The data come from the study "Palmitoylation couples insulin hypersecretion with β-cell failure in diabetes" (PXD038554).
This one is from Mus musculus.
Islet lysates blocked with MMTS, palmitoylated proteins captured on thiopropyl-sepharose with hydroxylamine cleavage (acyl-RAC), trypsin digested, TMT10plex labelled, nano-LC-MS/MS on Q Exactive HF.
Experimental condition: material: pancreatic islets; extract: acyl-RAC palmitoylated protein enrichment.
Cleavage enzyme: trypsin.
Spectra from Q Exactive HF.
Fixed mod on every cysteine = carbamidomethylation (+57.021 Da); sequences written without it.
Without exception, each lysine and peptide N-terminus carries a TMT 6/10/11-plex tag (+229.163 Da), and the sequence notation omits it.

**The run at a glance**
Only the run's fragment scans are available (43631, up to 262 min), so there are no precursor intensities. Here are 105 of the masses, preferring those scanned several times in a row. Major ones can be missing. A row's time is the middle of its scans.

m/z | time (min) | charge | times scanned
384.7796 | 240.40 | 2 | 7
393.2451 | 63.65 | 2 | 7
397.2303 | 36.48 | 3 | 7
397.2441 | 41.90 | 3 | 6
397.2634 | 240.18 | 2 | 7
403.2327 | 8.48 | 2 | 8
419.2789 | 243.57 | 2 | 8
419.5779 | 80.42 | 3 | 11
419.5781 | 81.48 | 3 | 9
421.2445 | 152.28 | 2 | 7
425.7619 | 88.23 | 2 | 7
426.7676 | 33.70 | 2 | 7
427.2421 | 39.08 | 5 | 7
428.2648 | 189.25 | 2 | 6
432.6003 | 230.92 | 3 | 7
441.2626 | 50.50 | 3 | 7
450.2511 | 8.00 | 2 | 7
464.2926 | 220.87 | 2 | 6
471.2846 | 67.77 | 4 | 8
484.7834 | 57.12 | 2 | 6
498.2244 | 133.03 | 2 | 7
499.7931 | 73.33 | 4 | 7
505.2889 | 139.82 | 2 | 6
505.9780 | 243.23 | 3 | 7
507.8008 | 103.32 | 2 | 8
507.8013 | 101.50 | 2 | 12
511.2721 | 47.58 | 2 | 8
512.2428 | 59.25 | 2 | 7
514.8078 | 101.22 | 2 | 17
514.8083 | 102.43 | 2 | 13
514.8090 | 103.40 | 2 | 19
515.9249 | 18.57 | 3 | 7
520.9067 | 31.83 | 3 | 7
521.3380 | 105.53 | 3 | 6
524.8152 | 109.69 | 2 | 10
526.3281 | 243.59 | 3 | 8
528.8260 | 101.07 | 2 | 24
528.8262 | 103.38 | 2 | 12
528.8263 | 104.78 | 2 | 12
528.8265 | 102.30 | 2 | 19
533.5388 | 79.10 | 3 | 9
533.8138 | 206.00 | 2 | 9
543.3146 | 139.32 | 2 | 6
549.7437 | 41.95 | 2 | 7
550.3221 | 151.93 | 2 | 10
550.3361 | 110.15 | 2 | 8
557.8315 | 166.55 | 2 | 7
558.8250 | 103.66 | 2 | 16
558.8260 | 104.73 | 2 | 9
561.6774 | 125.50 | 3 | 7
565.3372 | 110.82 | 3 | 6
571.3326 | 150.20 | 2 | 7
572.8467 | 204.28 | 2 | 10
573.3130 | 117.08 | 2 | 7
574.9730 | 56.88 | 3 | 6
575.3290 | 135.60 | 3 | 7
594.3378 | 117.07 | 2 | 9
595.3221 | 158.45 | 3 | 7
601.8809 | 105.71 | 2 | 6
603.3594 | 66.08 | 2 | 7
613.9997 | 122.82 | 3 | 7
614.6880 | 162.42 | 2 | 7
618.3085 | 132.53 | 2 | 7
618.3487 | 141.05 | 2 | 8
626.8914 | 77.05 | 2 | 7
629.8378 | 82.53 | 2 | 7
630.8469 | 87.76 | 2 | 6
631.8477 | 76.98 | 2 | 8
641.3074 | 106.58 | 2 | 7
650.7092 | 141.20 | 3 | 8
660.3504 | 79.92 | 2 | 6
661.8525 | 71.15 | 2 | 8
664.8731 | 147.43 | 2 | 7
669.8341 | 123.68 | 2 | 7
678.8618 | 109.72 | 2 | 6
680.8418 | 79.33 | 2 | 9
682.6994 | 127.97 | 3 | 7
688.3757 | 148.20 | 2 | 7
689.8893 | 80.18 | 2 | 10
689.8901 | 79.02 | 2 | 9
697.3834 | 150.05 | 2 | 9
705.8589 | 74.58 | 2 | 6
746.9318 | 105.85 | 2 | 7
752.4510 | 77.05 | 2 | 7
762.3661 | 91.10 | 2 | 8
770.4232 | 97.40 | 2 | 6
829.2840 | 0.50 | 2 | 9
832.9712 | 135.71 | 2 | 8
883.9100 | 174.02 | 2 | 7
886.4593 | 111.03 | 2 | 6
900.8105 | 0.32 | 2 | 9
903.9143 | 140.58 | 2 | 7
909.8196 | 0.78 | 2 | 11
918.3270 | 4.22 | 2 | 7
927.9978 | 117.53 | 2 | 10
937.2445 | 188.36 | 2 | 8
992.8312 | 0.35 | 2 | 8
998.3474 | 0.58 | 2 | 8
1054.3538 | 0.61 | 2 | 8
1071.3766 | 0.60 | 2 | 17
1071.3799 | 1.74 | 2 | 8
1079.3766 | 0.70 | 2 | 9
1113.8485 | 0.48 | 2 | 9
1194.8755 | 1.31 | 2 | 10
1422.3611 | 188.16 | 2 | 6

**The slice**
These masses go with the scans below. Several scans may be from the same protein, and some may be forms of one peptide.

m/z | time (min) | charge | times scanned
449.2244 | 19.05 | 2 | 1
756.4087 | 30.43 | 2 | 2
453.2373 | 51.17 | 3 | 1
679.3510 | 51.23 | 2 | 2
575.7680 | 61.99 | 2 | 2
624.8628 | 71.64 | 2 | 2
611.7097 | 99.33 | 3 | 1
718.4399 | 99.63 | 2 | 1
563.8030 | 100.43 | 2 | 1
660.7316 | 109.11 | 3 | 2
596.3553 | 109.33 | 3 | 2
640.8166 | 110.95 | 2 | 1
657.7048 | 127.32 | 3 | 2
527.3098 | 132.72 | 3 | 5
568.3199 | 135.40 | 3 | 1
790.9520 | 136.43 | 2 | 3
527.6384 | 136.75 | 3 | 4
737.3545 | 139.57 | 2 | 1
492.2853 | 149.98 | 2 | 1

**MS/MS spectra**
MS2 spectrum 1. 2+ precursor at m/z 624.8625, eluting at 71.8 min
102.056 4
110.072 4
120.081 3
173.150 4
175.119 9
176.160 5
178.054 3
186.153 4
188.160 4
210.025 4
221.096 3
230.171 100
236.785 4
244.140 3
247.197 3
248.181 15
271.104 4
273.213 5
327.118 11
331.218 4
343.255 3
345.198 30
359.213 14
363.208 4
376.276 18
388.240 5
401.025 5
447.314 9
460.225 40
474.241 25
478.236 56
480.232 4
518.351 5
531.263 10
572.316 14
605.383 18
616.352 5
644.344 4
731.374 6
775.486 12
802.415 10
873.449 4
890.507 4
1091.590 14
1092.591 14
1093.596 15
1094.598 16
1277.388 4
Likeliest peptide: EDGISAAK - 99%
From: Guanine nucleotide-binding protein G(o) subunit alpha (Gnao1, P18872)
Labelled peaks:
  102.056 immonium E
  230.171 whole tag
  331.218 a1
  359.213 b1
  376.276 y1
  447.314 y2
  474.241 b2
  518.351 y3
  531.263 b3
  605.383 y4
  616.352 parent-NH3^2
  644.344 b4
  731.374 b5
  775.486 y6
  802.415 b6
  873.449 b7
  890.507 y7

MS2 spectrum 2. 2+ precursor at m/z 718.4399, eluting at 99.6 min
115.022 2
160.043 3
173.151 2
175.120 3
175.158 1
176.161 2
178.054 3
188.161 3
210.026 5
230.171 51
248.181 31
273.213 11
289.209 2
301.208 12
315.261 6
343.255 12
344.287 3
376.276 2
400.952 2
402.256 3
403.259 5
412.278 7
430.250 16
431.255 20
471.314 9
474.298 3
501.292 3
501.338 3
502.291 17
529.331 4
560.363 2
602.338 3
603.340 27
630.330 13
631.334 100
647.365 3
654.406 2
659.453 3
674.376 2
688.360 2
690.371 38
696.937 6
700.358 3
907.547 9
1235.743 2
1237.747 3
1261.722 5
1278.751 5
Likeliest peptide: no peptide assigned

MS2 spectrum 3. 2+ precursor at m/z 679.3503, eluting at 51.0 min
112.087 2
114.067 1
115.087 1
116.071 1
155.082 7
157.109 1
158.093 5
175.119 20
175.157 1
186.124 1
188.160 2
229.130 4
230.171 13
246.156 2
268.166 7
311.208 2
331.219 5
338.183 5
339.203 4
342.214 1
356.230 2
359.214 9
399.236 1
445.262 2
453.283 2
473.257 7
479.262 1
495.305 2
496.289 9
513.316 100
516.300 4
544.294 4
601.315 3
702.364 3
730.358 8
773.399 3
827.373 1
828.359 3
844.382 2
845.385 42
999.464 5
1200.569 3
Likeliest peptide: ENAGEDPGLAR - 99%
Labelled peaks:
  112.087 immonium R-NH3
  155.082 internal PG
  157.109 y1-H2O
  158.093 y1-NH3
  175.119 y1
  229.130 y2-NH3
  230.171 whole tag
  246.156 y2
  268.166 internal PGL
  331.219 a1
  339.203 internal PGLA
  342.214 y3-NH3
  359.214 b1
  399.236 y4-NH3
  445.262 a2
  473.257 b2
  496.289 y5-NH3
  513.316 y5
  516.300 a3
  544.294 b3
  601.315 b4
  702.364 a5
  730.358 b5
  827.373 b6-H2O
  828.359 b6-NH3
  845.385 b6
  999.464 b8

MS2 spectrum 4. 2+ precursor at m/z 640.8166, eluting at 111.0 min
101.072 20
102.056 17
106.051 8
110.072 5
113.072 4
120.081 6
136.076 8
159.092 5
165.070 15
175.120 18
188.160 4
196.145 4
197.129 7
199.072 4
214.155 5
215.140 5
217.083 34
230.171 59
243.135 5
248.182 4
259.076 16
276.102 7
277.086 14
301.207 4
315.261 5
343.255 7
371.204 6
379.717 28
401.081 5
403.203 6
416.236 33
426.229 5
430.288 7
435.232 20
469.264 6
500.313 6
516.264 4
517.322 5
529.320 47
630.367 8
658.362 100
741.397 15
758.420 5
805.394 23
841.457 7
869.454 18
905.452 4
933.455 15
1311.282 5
Likeliest peptide: ADLEM(ox)QIES - 99%
Labelled peaks:
  101.072 immonium Q
  102.056 immonium E
  106.051 y1
  217.083 y2-H2O
  230.171 whole tag
  301.207 b1
  416.236 b2
  529.320 b3
  630.367 a4
  658.362 b4
  741.397 b5-CH4SO
  805.394 b5
  869.454 b6-CH4SO
  933.455 b6

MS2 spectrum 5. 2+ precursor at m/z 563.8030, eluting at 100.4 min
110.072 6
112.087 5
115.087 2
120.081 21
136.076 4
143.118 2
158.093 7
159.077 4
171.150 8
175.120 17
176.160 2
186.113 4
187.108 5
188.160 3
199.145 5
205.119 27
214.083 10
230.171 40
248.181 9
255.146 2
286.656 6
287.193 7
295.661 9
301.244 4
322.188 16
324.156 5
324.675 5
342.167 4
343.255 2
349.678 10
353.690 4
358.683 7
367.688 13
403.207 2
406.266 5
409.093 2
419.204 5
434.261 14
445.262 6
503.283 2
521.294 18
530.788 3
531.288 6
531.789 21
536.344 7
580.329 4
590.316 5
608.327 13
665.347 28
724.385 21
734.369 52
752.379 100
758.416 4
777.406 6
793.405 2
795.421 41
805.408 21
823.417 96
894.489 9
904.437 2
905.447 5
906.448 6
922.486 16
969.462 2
Likeliest peptide: GFSSGSAVVS - 99%
Labelled peaks:
  120.081 immonium F
  159.077 internal SA
  171.150 internal VV-CO
  187.108 y2-H2O
  199.145 internal VV
  205.119 y2
  230.171 whole tag
  287.193 b1
  406.266 a2
  434.261 b2
  503.283 b3-H2O
  521.294 b3
  580.329 a4
  590.316 b4-H2O
  608.327 b4
  665.347 b5
  724.385 a6
  734.369 b6-H2O
  752.379 b6
  795.421 a7
  805.408 b7-H2O
  823.417 b7
  894.489 a8
  922.486 b8

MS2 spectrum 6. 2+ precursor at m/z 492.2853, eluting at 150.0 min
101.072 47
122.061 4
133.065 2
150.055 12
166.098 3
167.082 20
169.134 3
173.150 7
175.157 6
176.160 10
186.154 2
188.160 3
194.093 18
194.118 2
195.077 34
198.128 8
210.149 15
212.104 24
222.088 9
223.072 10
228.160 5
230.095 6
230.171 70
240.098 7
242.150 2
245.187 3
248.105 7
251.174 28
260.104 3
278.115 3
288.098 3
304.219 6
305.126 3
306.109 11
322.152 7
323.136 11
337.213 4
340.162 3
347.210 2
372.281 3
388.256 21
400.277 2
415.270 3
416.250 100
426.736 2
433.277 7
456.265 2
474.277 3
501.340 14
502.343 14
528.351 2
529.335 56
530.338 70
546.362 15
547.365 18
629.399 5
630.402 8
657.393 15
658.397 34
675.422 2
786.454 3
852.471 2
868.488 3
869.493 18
Likeliest peptide: unidentified

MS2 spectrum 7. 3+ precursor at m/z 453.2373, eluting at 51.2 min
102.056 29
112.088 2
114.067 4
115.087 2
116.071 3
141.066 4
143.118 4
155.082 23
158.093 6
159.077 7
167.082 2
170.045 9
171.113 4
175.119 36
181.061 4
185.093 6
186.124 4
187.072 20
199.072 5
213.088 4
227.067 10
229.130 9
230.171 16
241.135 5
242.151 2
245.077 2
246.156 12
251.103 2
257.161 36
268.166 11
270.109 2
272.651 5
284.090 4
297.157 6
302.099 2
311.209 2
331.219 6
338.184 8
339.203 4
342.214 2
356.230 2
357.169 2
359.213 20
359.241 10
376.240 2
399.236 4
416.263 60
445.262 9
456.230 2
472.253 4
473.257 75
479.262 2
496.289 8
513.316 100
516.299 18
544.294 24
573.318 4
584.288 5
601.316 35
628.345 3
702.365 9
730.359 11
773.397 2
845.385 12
Same neutral mass as scan 3, at another charge and at about the same time. Shared peaks include scan 3's b2, b3, b4, b5, b6, y1, y2 and y5.
Likeliest peptide: ENAGEDPGLAR - 99%
Labelled peaks:
  102.056 immonium E
  112.088 immonium R-NH3
  143.118 internal GL-CO
  155.082 internal PG
  158.093 y1-NH3
  159.077 internal GE-CO
  171.113 internal GL
  175.119 y1
  185.093 internal DP-CO
  187.072 internal GE
  213.088 internal DP
  227.067 internal ED-H2O
  229.130 y2-NH3
  230.171 whole tag
  242.151 internal GLA
  245.077 internal ED
  246.156 y2
  257.161 y5^2
  268.166 internal PGL
  270.109 internal DPG
  284.090 internal GED-H2O
  302.099 internal GED
  331.219 a1
  339.203 internal PGLA
  342.214 y3-NH3
  359.213 b1
  359.241 y3
  399.236 y4-NH3
  416.263 y4
  445.262 a2
  456.230 b2-NH3
  473.257 b2
  496.289 y5-NH3
  513.316 y5
  516.299 a3
  544.294 b3
  573.318 a4
  584.288 b4-NH3
  601.316 b4
  628.345 y6
  702.365 a5
  730.359 b5
  845.385 b6

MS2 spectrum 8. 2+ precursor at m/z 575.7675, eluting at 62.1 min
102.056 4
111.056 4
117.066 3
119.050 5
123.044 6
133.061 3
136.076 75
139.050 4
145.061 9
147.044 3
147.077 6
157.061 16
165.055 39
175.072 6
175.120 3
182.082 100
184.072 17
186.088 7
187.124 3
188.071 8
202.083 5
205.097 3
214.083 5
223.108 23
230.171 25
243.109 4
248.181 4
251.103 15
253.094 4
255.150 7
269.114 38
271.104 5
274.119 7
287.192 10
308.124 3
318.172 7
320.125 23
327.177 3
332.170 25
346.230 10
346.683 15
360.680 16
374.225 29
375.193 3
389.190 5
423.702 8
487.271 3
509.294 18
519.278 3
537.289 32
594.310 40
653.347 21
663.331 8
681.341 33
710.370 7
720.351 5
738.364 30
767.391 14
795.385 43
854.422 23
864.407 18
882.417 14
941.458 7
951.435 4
Likeliest peptide: GSYGSGGSSY - 99%
Labelled peaks:
  117.066 internal GS-CO
  136.076 immonium Y
  145.061 internal GS
  147.077 internal SS-CO
  157.061 internal SS-H2O
  175.072 internal SS
  182.082 y1
  184.072 internal GSG-H2O
  202.083 internal GSG
  230.171 whole tag
  251.103 y2-H2O
  269.114 y2
  287.192 b1
  308.124 internal SYG
  346.230 a2
  374.225 b2
  509.294 a3
  519.278 b3-H2O
  537.289 b3
  594.310 b4
  653.347 a5
  663.331 b5-H2O
  681.341 b5
  710.370 a6
  720.351 b6-H2O
  738.364 b6
  767.391 a7
  795.385 b7
  854.422 a8
  864.407 b8-H2O
  882.417 b8
  951.435 b9-H2O

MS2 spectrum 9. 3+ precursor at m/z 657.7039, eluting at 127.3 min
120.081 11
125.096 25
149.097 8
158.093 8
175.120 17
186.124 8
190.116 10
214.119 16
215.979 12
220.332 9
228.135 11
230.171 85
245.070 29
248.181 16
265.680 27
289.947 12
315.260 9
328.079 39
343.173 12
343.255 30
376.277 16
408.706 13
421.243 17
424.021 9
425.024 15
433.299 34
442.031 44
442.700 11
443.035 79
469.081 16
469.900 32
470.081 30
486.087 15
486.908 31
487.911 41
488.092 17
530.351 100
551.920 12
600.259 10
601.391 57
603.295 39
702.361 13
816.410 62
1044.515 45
Likeliest peptide: NSGDVNVEINVAPGK - 99%
Labelled peaks:
  230.171 whole tag
  265.680 y3^2
  376.277 y1
  433.299 y2
  530.351 y3
  601.391 y4
  603.295 b4
  702.361 b5
  816.410 b6
  1044.515 b8

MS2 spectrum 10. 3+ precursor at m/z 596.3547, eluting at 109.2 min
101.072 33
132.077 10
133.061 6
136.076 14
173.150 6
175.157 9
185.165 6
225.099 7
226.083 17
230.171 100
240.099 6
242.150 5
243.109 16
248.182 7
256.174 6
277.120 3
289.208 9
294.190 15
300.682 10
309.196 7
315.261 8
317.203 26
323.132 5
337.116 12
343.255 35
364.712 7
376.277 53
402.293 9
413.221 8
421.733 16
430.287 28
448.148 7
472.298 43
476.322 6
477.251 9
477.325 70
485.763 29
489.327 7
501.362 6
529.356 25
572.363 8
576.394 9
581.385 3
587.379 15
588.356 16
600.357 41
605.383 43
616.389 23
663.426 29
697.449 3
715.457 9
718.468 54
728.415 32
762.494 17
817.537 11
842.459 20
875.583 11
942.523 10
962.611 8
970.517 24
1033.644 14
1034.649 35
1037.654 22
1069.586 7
Likeliest peptide: LEQQNQVLQTK - 99%
Labelled peaks:
  101.072 immonium Q
  230.171 whole tag
  242.150 internal LQ
  243.109 internal QN
  294.190 y3-H2O^2
  315.261 a1
  343.255 b1
  376.277 y1
  472.298 b2
  477.325 y2
  572.363 a3
  588.356 y3-NH3
  600.357 b3
  605.383 y3
  718.468 y4
  728.415 b4
  817.537 y5
  842.459 b5
  942.523 a6
  970.517 b6
  1069.586 b7

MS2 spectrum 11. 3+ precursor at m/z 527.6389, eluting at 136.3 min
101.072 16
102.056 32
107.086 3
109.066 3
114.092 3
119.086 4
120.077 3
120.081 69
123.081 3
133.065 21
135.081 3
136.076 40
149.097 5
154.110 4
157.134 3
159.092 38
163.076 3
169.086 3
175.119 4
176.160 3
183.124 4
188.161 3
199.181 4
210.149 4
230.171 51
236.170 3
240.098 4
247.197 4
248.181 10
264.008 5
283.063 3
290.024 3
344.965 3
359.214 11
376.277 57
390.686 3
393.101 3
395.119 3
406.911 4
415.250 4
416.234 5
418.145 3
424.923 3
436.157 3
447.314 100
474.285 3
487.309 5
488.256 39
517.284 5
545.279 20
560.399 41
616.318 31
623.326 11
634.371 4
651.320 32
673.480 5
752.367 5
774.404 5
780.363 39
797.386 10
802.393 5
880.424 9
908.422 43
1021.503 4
Likeliest peptide: Q(deam)EYEQLIAK - 99%
Labelled peaks:
  101.072 immonium Q
  102.056 immonium E
  136.076 immonium Y
  230.171 whole tag
  359.214 b1
  376.277 y1
  447.314 y2
  488.256 b2
  560.399 y3
  623.326 a3
  651.320 b3
  673.480 y4
  752.367 a4
  780.363 b4
  880.424 a5
  908.422 b5
  1021.503 b6

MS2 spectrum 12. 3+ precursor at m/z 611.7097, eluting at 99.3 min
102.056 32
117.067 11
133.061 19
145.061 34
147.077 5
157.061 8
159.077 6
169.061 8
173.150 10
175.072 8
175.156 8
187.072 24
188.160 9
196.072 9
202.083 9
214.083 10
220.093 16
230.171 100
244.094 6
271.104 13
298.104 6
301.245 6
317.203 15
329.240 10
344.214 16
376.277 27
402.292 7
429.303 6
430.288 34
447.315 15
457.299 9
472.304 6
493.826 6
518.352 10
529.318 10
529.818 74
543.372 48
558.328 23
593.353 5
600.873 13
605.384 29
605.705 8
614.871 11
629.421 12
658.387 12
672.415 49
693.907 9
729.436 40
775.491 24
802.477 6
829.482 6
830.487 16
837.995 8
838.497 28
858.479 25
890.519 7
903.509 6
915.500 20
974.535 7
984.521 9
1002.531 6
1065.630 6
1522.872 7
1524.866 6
Compared with scan 1, this peptide measures about 584.40 Da heavier. The peaks in common include scan 1's y1, y2, y3, y4, y6 and y7.
Likeliest peptide: NLKEDGISAAK - 99%
From: Guanine nucleotide-binding protein G(o) subunit alpha (Gnao1, P18872)
Labelled peaks:
  102.056 immonium E
  230.171 whole tag
  344.214 b1
  376.277 y1
  429.303 a2
  430.288 y2-NH3
  447.315 y2
  457.299 b2
  472.304 b4^2
  518.352 y3
  529.818 b5^2
  558.328 b6^2
  605.384 y4
  605.705 parent-H2O^3
  614.871 b7^2
  658.387 b8^2
  693.907 b9^2
  775.491 y6
  890.519 y7
  1002.531 y8-NH3

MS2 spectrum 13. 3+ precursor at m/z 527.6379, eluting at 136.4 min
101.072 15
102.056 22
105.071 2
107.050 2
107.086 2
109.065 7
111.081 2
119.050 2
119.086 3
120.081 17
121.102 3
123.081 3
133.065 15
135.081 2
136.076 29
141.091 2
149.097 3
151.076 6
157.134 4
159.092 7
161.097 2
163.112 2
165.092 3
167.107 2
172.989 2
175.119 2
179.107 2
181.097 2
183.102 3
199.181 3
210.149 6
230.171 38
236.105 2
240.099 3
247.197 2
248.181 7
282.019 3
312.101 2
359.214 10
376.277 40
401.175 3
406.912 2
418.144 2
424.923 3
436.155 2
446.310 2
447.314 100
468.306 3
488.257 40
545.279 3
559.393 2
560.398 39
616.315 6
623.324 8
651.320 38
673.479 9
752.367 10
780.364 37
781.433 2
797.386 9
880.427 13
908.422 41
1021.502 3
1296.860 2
The same precursor as scan 11 and at about the same time. The peaks in common include that scan's b3, b4, b5, b6, y1, y2, y3 and y4.
Likeliest peptide: Q(deam)EYEQLIAK - 99%
Labelled peaks:
  101.072 immonium Q
  102.056 immonium E
  136.076 immonium Y
  230.171 whole tag
  359.214 b1
  376.277 y1
  447.314 y2
  488.257 b2
  560.398 y3
  623.324 a3
  651.320 b3
  673.479 y4
  752.367 a4
  780.364 b4
  880.427 a5
  908.422 b5
  1021.502 b6

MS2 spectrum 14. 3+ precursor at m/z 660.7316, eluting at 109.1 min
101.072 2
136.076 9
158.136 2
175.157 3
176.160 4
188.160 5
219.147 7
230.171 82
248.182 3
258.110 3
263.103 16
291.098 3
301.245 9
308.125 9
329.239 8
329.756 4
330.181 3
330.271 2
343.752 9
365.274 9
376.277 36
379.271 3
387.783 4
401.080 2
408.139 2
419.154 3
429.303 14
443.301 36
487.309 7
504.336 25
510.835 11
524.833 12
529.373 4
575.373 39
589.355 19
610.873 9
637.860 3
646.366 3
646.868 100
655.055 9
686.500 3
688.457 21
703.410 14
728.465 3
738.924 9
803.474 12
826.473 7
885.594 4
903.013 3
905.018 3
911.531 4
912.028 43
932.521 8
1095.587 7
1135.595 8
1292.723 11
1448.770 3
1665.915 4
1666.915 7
Likeliest peptide: VKAQYEDIAQK - 99%
Labelled peaks:
  101.072 immonium Q
  136.076 immonium Y
  230.171 whole tag
  301.245 a1
  329.239 b1
  343.752 b2^2
  376.277 y1
  379.271 b3^2
  408.139 internal YED
  429.303 internal KA
  443.301 b4^2
  487.309 y2-NH3
  504.336 y2
  524.833 b5^2
  575.373 y3
  589.355 b6^2
  637.860 b7-H2O^2
  646.868 b7^2
  655.055 parent-NH3^3
  686.500 b2
  688.457 y4
  703.410 b8^2
  738.924 b9^2
  826.473 y10^2
  885.594 b4
  932.521 y6
  1095.587 y7
  1292.723 b7

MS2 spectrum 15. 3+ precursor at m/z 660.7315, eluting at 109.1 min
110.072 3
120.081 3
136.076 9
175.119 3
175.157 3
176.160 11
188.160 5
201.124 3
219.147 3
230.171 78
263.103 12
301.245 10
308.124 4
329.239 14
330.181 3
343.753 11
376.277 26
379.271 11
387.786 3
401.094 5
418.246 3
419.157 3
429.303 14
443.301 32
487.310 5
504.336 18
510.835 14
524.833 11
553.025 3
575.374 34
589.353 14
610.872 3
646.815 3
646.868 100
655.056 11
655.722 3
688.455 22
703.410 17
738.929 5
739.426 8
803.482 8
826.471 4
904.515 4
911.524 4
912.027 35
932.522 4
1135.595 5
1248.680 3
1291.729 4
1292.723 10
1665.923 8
The same precursor as scan 14 and at about the same time. Recurring here: that scan's b8^2, b9^2, y1, y2, y3, y4, y6 and y10^2.
Likeliest peptide: VKAQYEDIAQK - 99%
Labelled peaks:
  136.076 immonium Y
  230.171 whole tag
  301.245 a1
  329.239 b1
  343.753 b2^2
  376.277 y1
  379.271 b3^2
  429.303 internal KA
  443.301 b4^2
  487.310 y2-NH3
  504.336 y2
  524.833 b5^2
  575.374 y3
  589.353 b6^2
  646.868 b7^2
  655.056 parent-NH3^3
  688.455 y4
  703.410 b8^2
  738.929 b9^2
  739.426 b9^2 13C
  803.482 y5
  826.471 y10^2
  932.522 y6
  1292.723 b7

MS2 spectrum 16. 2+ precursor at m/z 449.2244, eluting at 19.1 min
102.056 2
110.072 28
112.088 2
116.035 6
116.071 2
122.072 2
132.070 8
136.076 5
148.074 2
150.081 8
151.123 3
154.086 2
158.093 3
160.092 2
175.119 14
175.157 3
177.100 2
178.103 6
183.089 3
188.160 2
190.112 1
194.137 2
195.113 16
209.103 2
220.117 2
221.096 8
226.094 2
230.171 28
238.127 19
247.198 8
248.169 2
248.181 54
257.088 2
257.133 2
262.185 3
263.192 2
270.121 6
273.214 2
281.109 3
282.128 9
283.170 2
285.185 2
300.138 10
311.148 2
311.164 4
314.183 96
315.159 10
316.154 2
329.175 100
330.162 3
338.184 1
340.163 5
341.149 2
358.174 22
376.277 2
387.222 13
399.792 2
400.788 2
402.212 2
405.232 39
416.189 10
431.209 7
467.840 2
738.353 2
Likeliest peptide: no reliable match

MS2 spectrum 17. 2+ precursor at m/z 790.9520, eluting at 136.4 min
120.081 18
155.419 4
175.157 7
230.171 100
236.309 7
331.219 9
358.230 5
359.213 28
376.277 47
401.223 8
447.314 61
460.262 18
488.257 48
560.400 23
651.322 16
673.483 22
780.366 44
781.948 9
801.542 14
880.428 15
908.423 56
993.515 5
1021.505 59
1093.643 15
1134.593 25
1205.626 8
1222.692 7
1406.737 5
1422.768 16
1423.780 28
Same neutral mass as scan 13, at another charge and at about the same time. Recurring here: scan 13's b3, b4, b5, b6, y1, y2, y3 and y4.
Likeliest peptide: Q(deam)EYEQLIAK - 99%
Labelled peaks:
  230.171 whole tag
  331.219 a1
  359.213 b1
  376.277 y1
  447.314 y2
  460.262 a2
  488.257 b2
  560.400 y3
  651.322 b3
  673.483 y4
  780.366 b4
  781.948 parent-H2O^2
  801.542 y5
  880.428 a5
  908.423 b5
  993.515 a6
  1021.505 b6
  1093.643 y7
  1134.593 b7
  1205.626 b8
  1222.692 y8

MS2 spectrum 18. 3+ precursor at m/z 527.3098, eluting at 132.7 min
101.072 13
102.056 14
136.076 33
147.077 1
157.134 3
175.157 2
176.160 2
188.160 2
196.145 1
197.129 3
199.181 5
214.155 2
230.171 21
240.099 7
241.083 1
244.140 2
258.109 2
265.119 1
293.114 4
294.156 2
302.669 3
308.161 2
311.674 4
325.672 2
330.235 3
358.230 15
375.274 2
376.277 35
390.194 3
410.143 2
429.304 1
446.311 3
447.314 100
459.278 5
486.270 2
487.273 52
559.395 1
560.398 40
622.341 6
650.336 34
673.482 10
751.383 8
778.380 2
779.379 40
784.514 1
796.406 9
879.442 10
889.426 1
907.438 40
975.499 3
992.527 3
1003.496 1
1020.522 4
Against scan 17, this peptide measures about 0.98 Da lighter. Shared peaks include scan 17's y1, y2, y3 and y4. Shifted by that mass: scan 17's b1 to 358.230, b2 to 487.273, b3 to 650.336, b4 to 779.379, b5 to 907.438.
Likeliest peptide: QEYEQLIAK - 99%
Labelled peaks:
  101.072 immonium Q
  102.056 immonium E
  136.076 immonium Y
  230.171 whole tag
  240.099 internal EQ-H2O
  258.109 internal EQ
  265.119 internal EY-CO
  293.114 internal EY
  330.235 a1
  358.230 b1
  376.277 y1
  429.304 y2-H2O
  447.314 y2
  459.278 a2
  487.273 b2
  560.398 y3
  622.341 a3
  650.336 b3
  673.482 y4
  751.383 a4
  779.379 b4
  784.514 y5-NH3
  879.442 a5
  889.426 b5-H2O
  907.438 b5
  992.527 a6
  1003.496 b6-NH3
  1020.522 b6

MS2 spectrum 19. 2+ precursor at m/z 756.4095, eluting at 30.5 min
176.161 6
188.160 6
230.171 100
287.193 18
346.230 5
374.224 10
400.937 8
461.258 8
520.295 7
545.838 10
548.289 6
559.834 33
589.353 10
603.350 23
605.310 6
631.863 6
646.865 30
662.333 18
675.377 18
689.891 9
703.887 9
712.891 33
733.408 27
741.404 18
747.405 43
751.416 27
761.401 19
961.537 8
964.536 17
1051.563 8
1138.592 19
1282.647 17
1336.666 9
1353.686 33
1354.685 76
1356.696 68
Likeliest peptide: GSSSGGVKSSGGS - 99%
Labelled peaks:
  230.171 whole tag
  287.193 b1
  346.230 a2
  374.224 b2
  461.258 b3
  520.295 a4
  548.289 b4
  559.834 b8^2
  589.353 internal KSSG
  603.350 b9^2
  605.310 b5
  646.865 b10^2
  662.333 b6
  675.377 b11^2
  703.887 b12^2
  733.408 y6-H2O
  747.405 parent-H2O^2
  751.416 y6
  761.401 b7
  964.536 y9
  1051.563 y10
  1138.592 y11

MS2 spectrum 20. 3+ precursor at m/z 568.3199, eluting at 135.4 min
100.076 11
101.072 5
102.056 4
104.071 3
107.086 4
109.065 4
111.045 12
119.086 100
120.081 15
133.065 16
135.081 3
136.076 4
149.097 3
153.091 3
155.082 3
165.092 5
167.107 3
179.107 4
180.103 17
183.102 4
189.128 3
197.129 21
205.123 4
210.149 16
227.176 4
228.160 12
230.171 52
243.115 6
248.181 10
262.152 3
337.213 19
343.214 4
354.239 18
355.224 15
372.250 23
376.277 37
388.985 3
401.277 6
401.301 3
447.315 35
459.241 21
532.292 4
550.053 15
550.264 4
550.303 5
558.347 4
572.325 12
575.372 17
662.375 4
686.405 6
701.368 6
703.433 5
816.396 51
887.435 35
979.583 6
Likeliest peptide: NDLEDALQQAK - 99%
Labelled peaks:
  101.072 immonium Q
  102.056 immonium E
  230.171 whole tag
  376.277 y1
  447.315 y2
  459.241 b2
  558.347 y3-NH3
  572.325 b3
  575.372 y3
  686.405 y4-NH3
  701.368 b4
  703.433 y4
  816.396 b5
  887.435 b6

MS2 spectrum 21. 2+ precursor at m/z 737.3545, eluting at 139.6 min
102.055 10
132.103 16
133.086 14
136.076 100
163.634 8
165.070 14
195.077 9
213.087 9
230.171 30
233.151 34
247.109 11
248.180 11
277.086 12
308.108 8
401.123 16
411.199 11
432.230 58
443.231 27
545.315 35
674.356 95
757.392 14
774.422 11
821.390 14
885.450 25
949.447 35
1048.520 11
Likeliest peptide: SDLEM(ox)QYETL - 99%
Labelled peaks:
  102.055 immonium E
  132.103 y1
  136.076 immonium Y
  230.171 whole tag
  233.151 y2
  277.086 internal EM(ox)
  432.230 b2
  545.315 b3
  674.356 b4
  757.392 b5-CH4SO
  821.390 b5
  885.450 b6-CH4SO
  949.447 b6
  1048.520 b7-CH4SO

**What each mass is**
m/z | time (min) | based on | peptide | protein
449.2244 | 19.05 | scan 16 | unknown | -
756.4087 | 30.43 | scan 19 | GSSSGGVKSSGGS | -
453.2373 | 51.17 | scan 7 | ENAGEDPGLAR | -
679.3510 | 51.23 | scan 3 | ENAGEDPGLAR | -
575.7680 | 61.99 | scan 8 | GSYGSGGSSY | -
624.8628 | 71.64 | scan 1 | EDGISAAK | Gnao1
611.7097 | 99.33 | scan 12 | NLKEDGISAAK | Gnao1
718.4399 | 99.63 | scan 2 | unknown | -
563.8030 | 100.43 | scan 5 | GFSSGSAVVS | -
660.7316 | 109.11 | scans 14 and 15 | VKAQYEDIAQK | -
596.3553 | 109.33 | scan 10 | LEQQNQVLQTK | -
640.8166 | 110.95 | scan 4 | ADLEM(ox)QIES | -
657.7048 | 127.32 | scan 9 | NSGDVNVEINVAPGK | -
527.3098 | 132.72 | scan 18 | QEYEQLIAK | -
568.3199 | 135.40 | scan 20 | NDLEDALQQAK | -
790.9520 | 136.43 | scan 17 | Q(deam)EYEQLIAK | -
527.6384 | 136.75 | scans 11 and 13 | Q(deam)EYEQLIAK | -
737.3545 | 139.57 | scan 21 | SDLEM(ox)QYETL | -
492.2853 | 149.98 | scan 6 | unknown | -

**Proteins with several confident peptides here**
- Scans 1 and 12: 2 peptides of Guanine nucleotide-binding protein G(o) subunit alpha (Gnao1, P18872). These scans cover residues 22-32 of its 354 residues.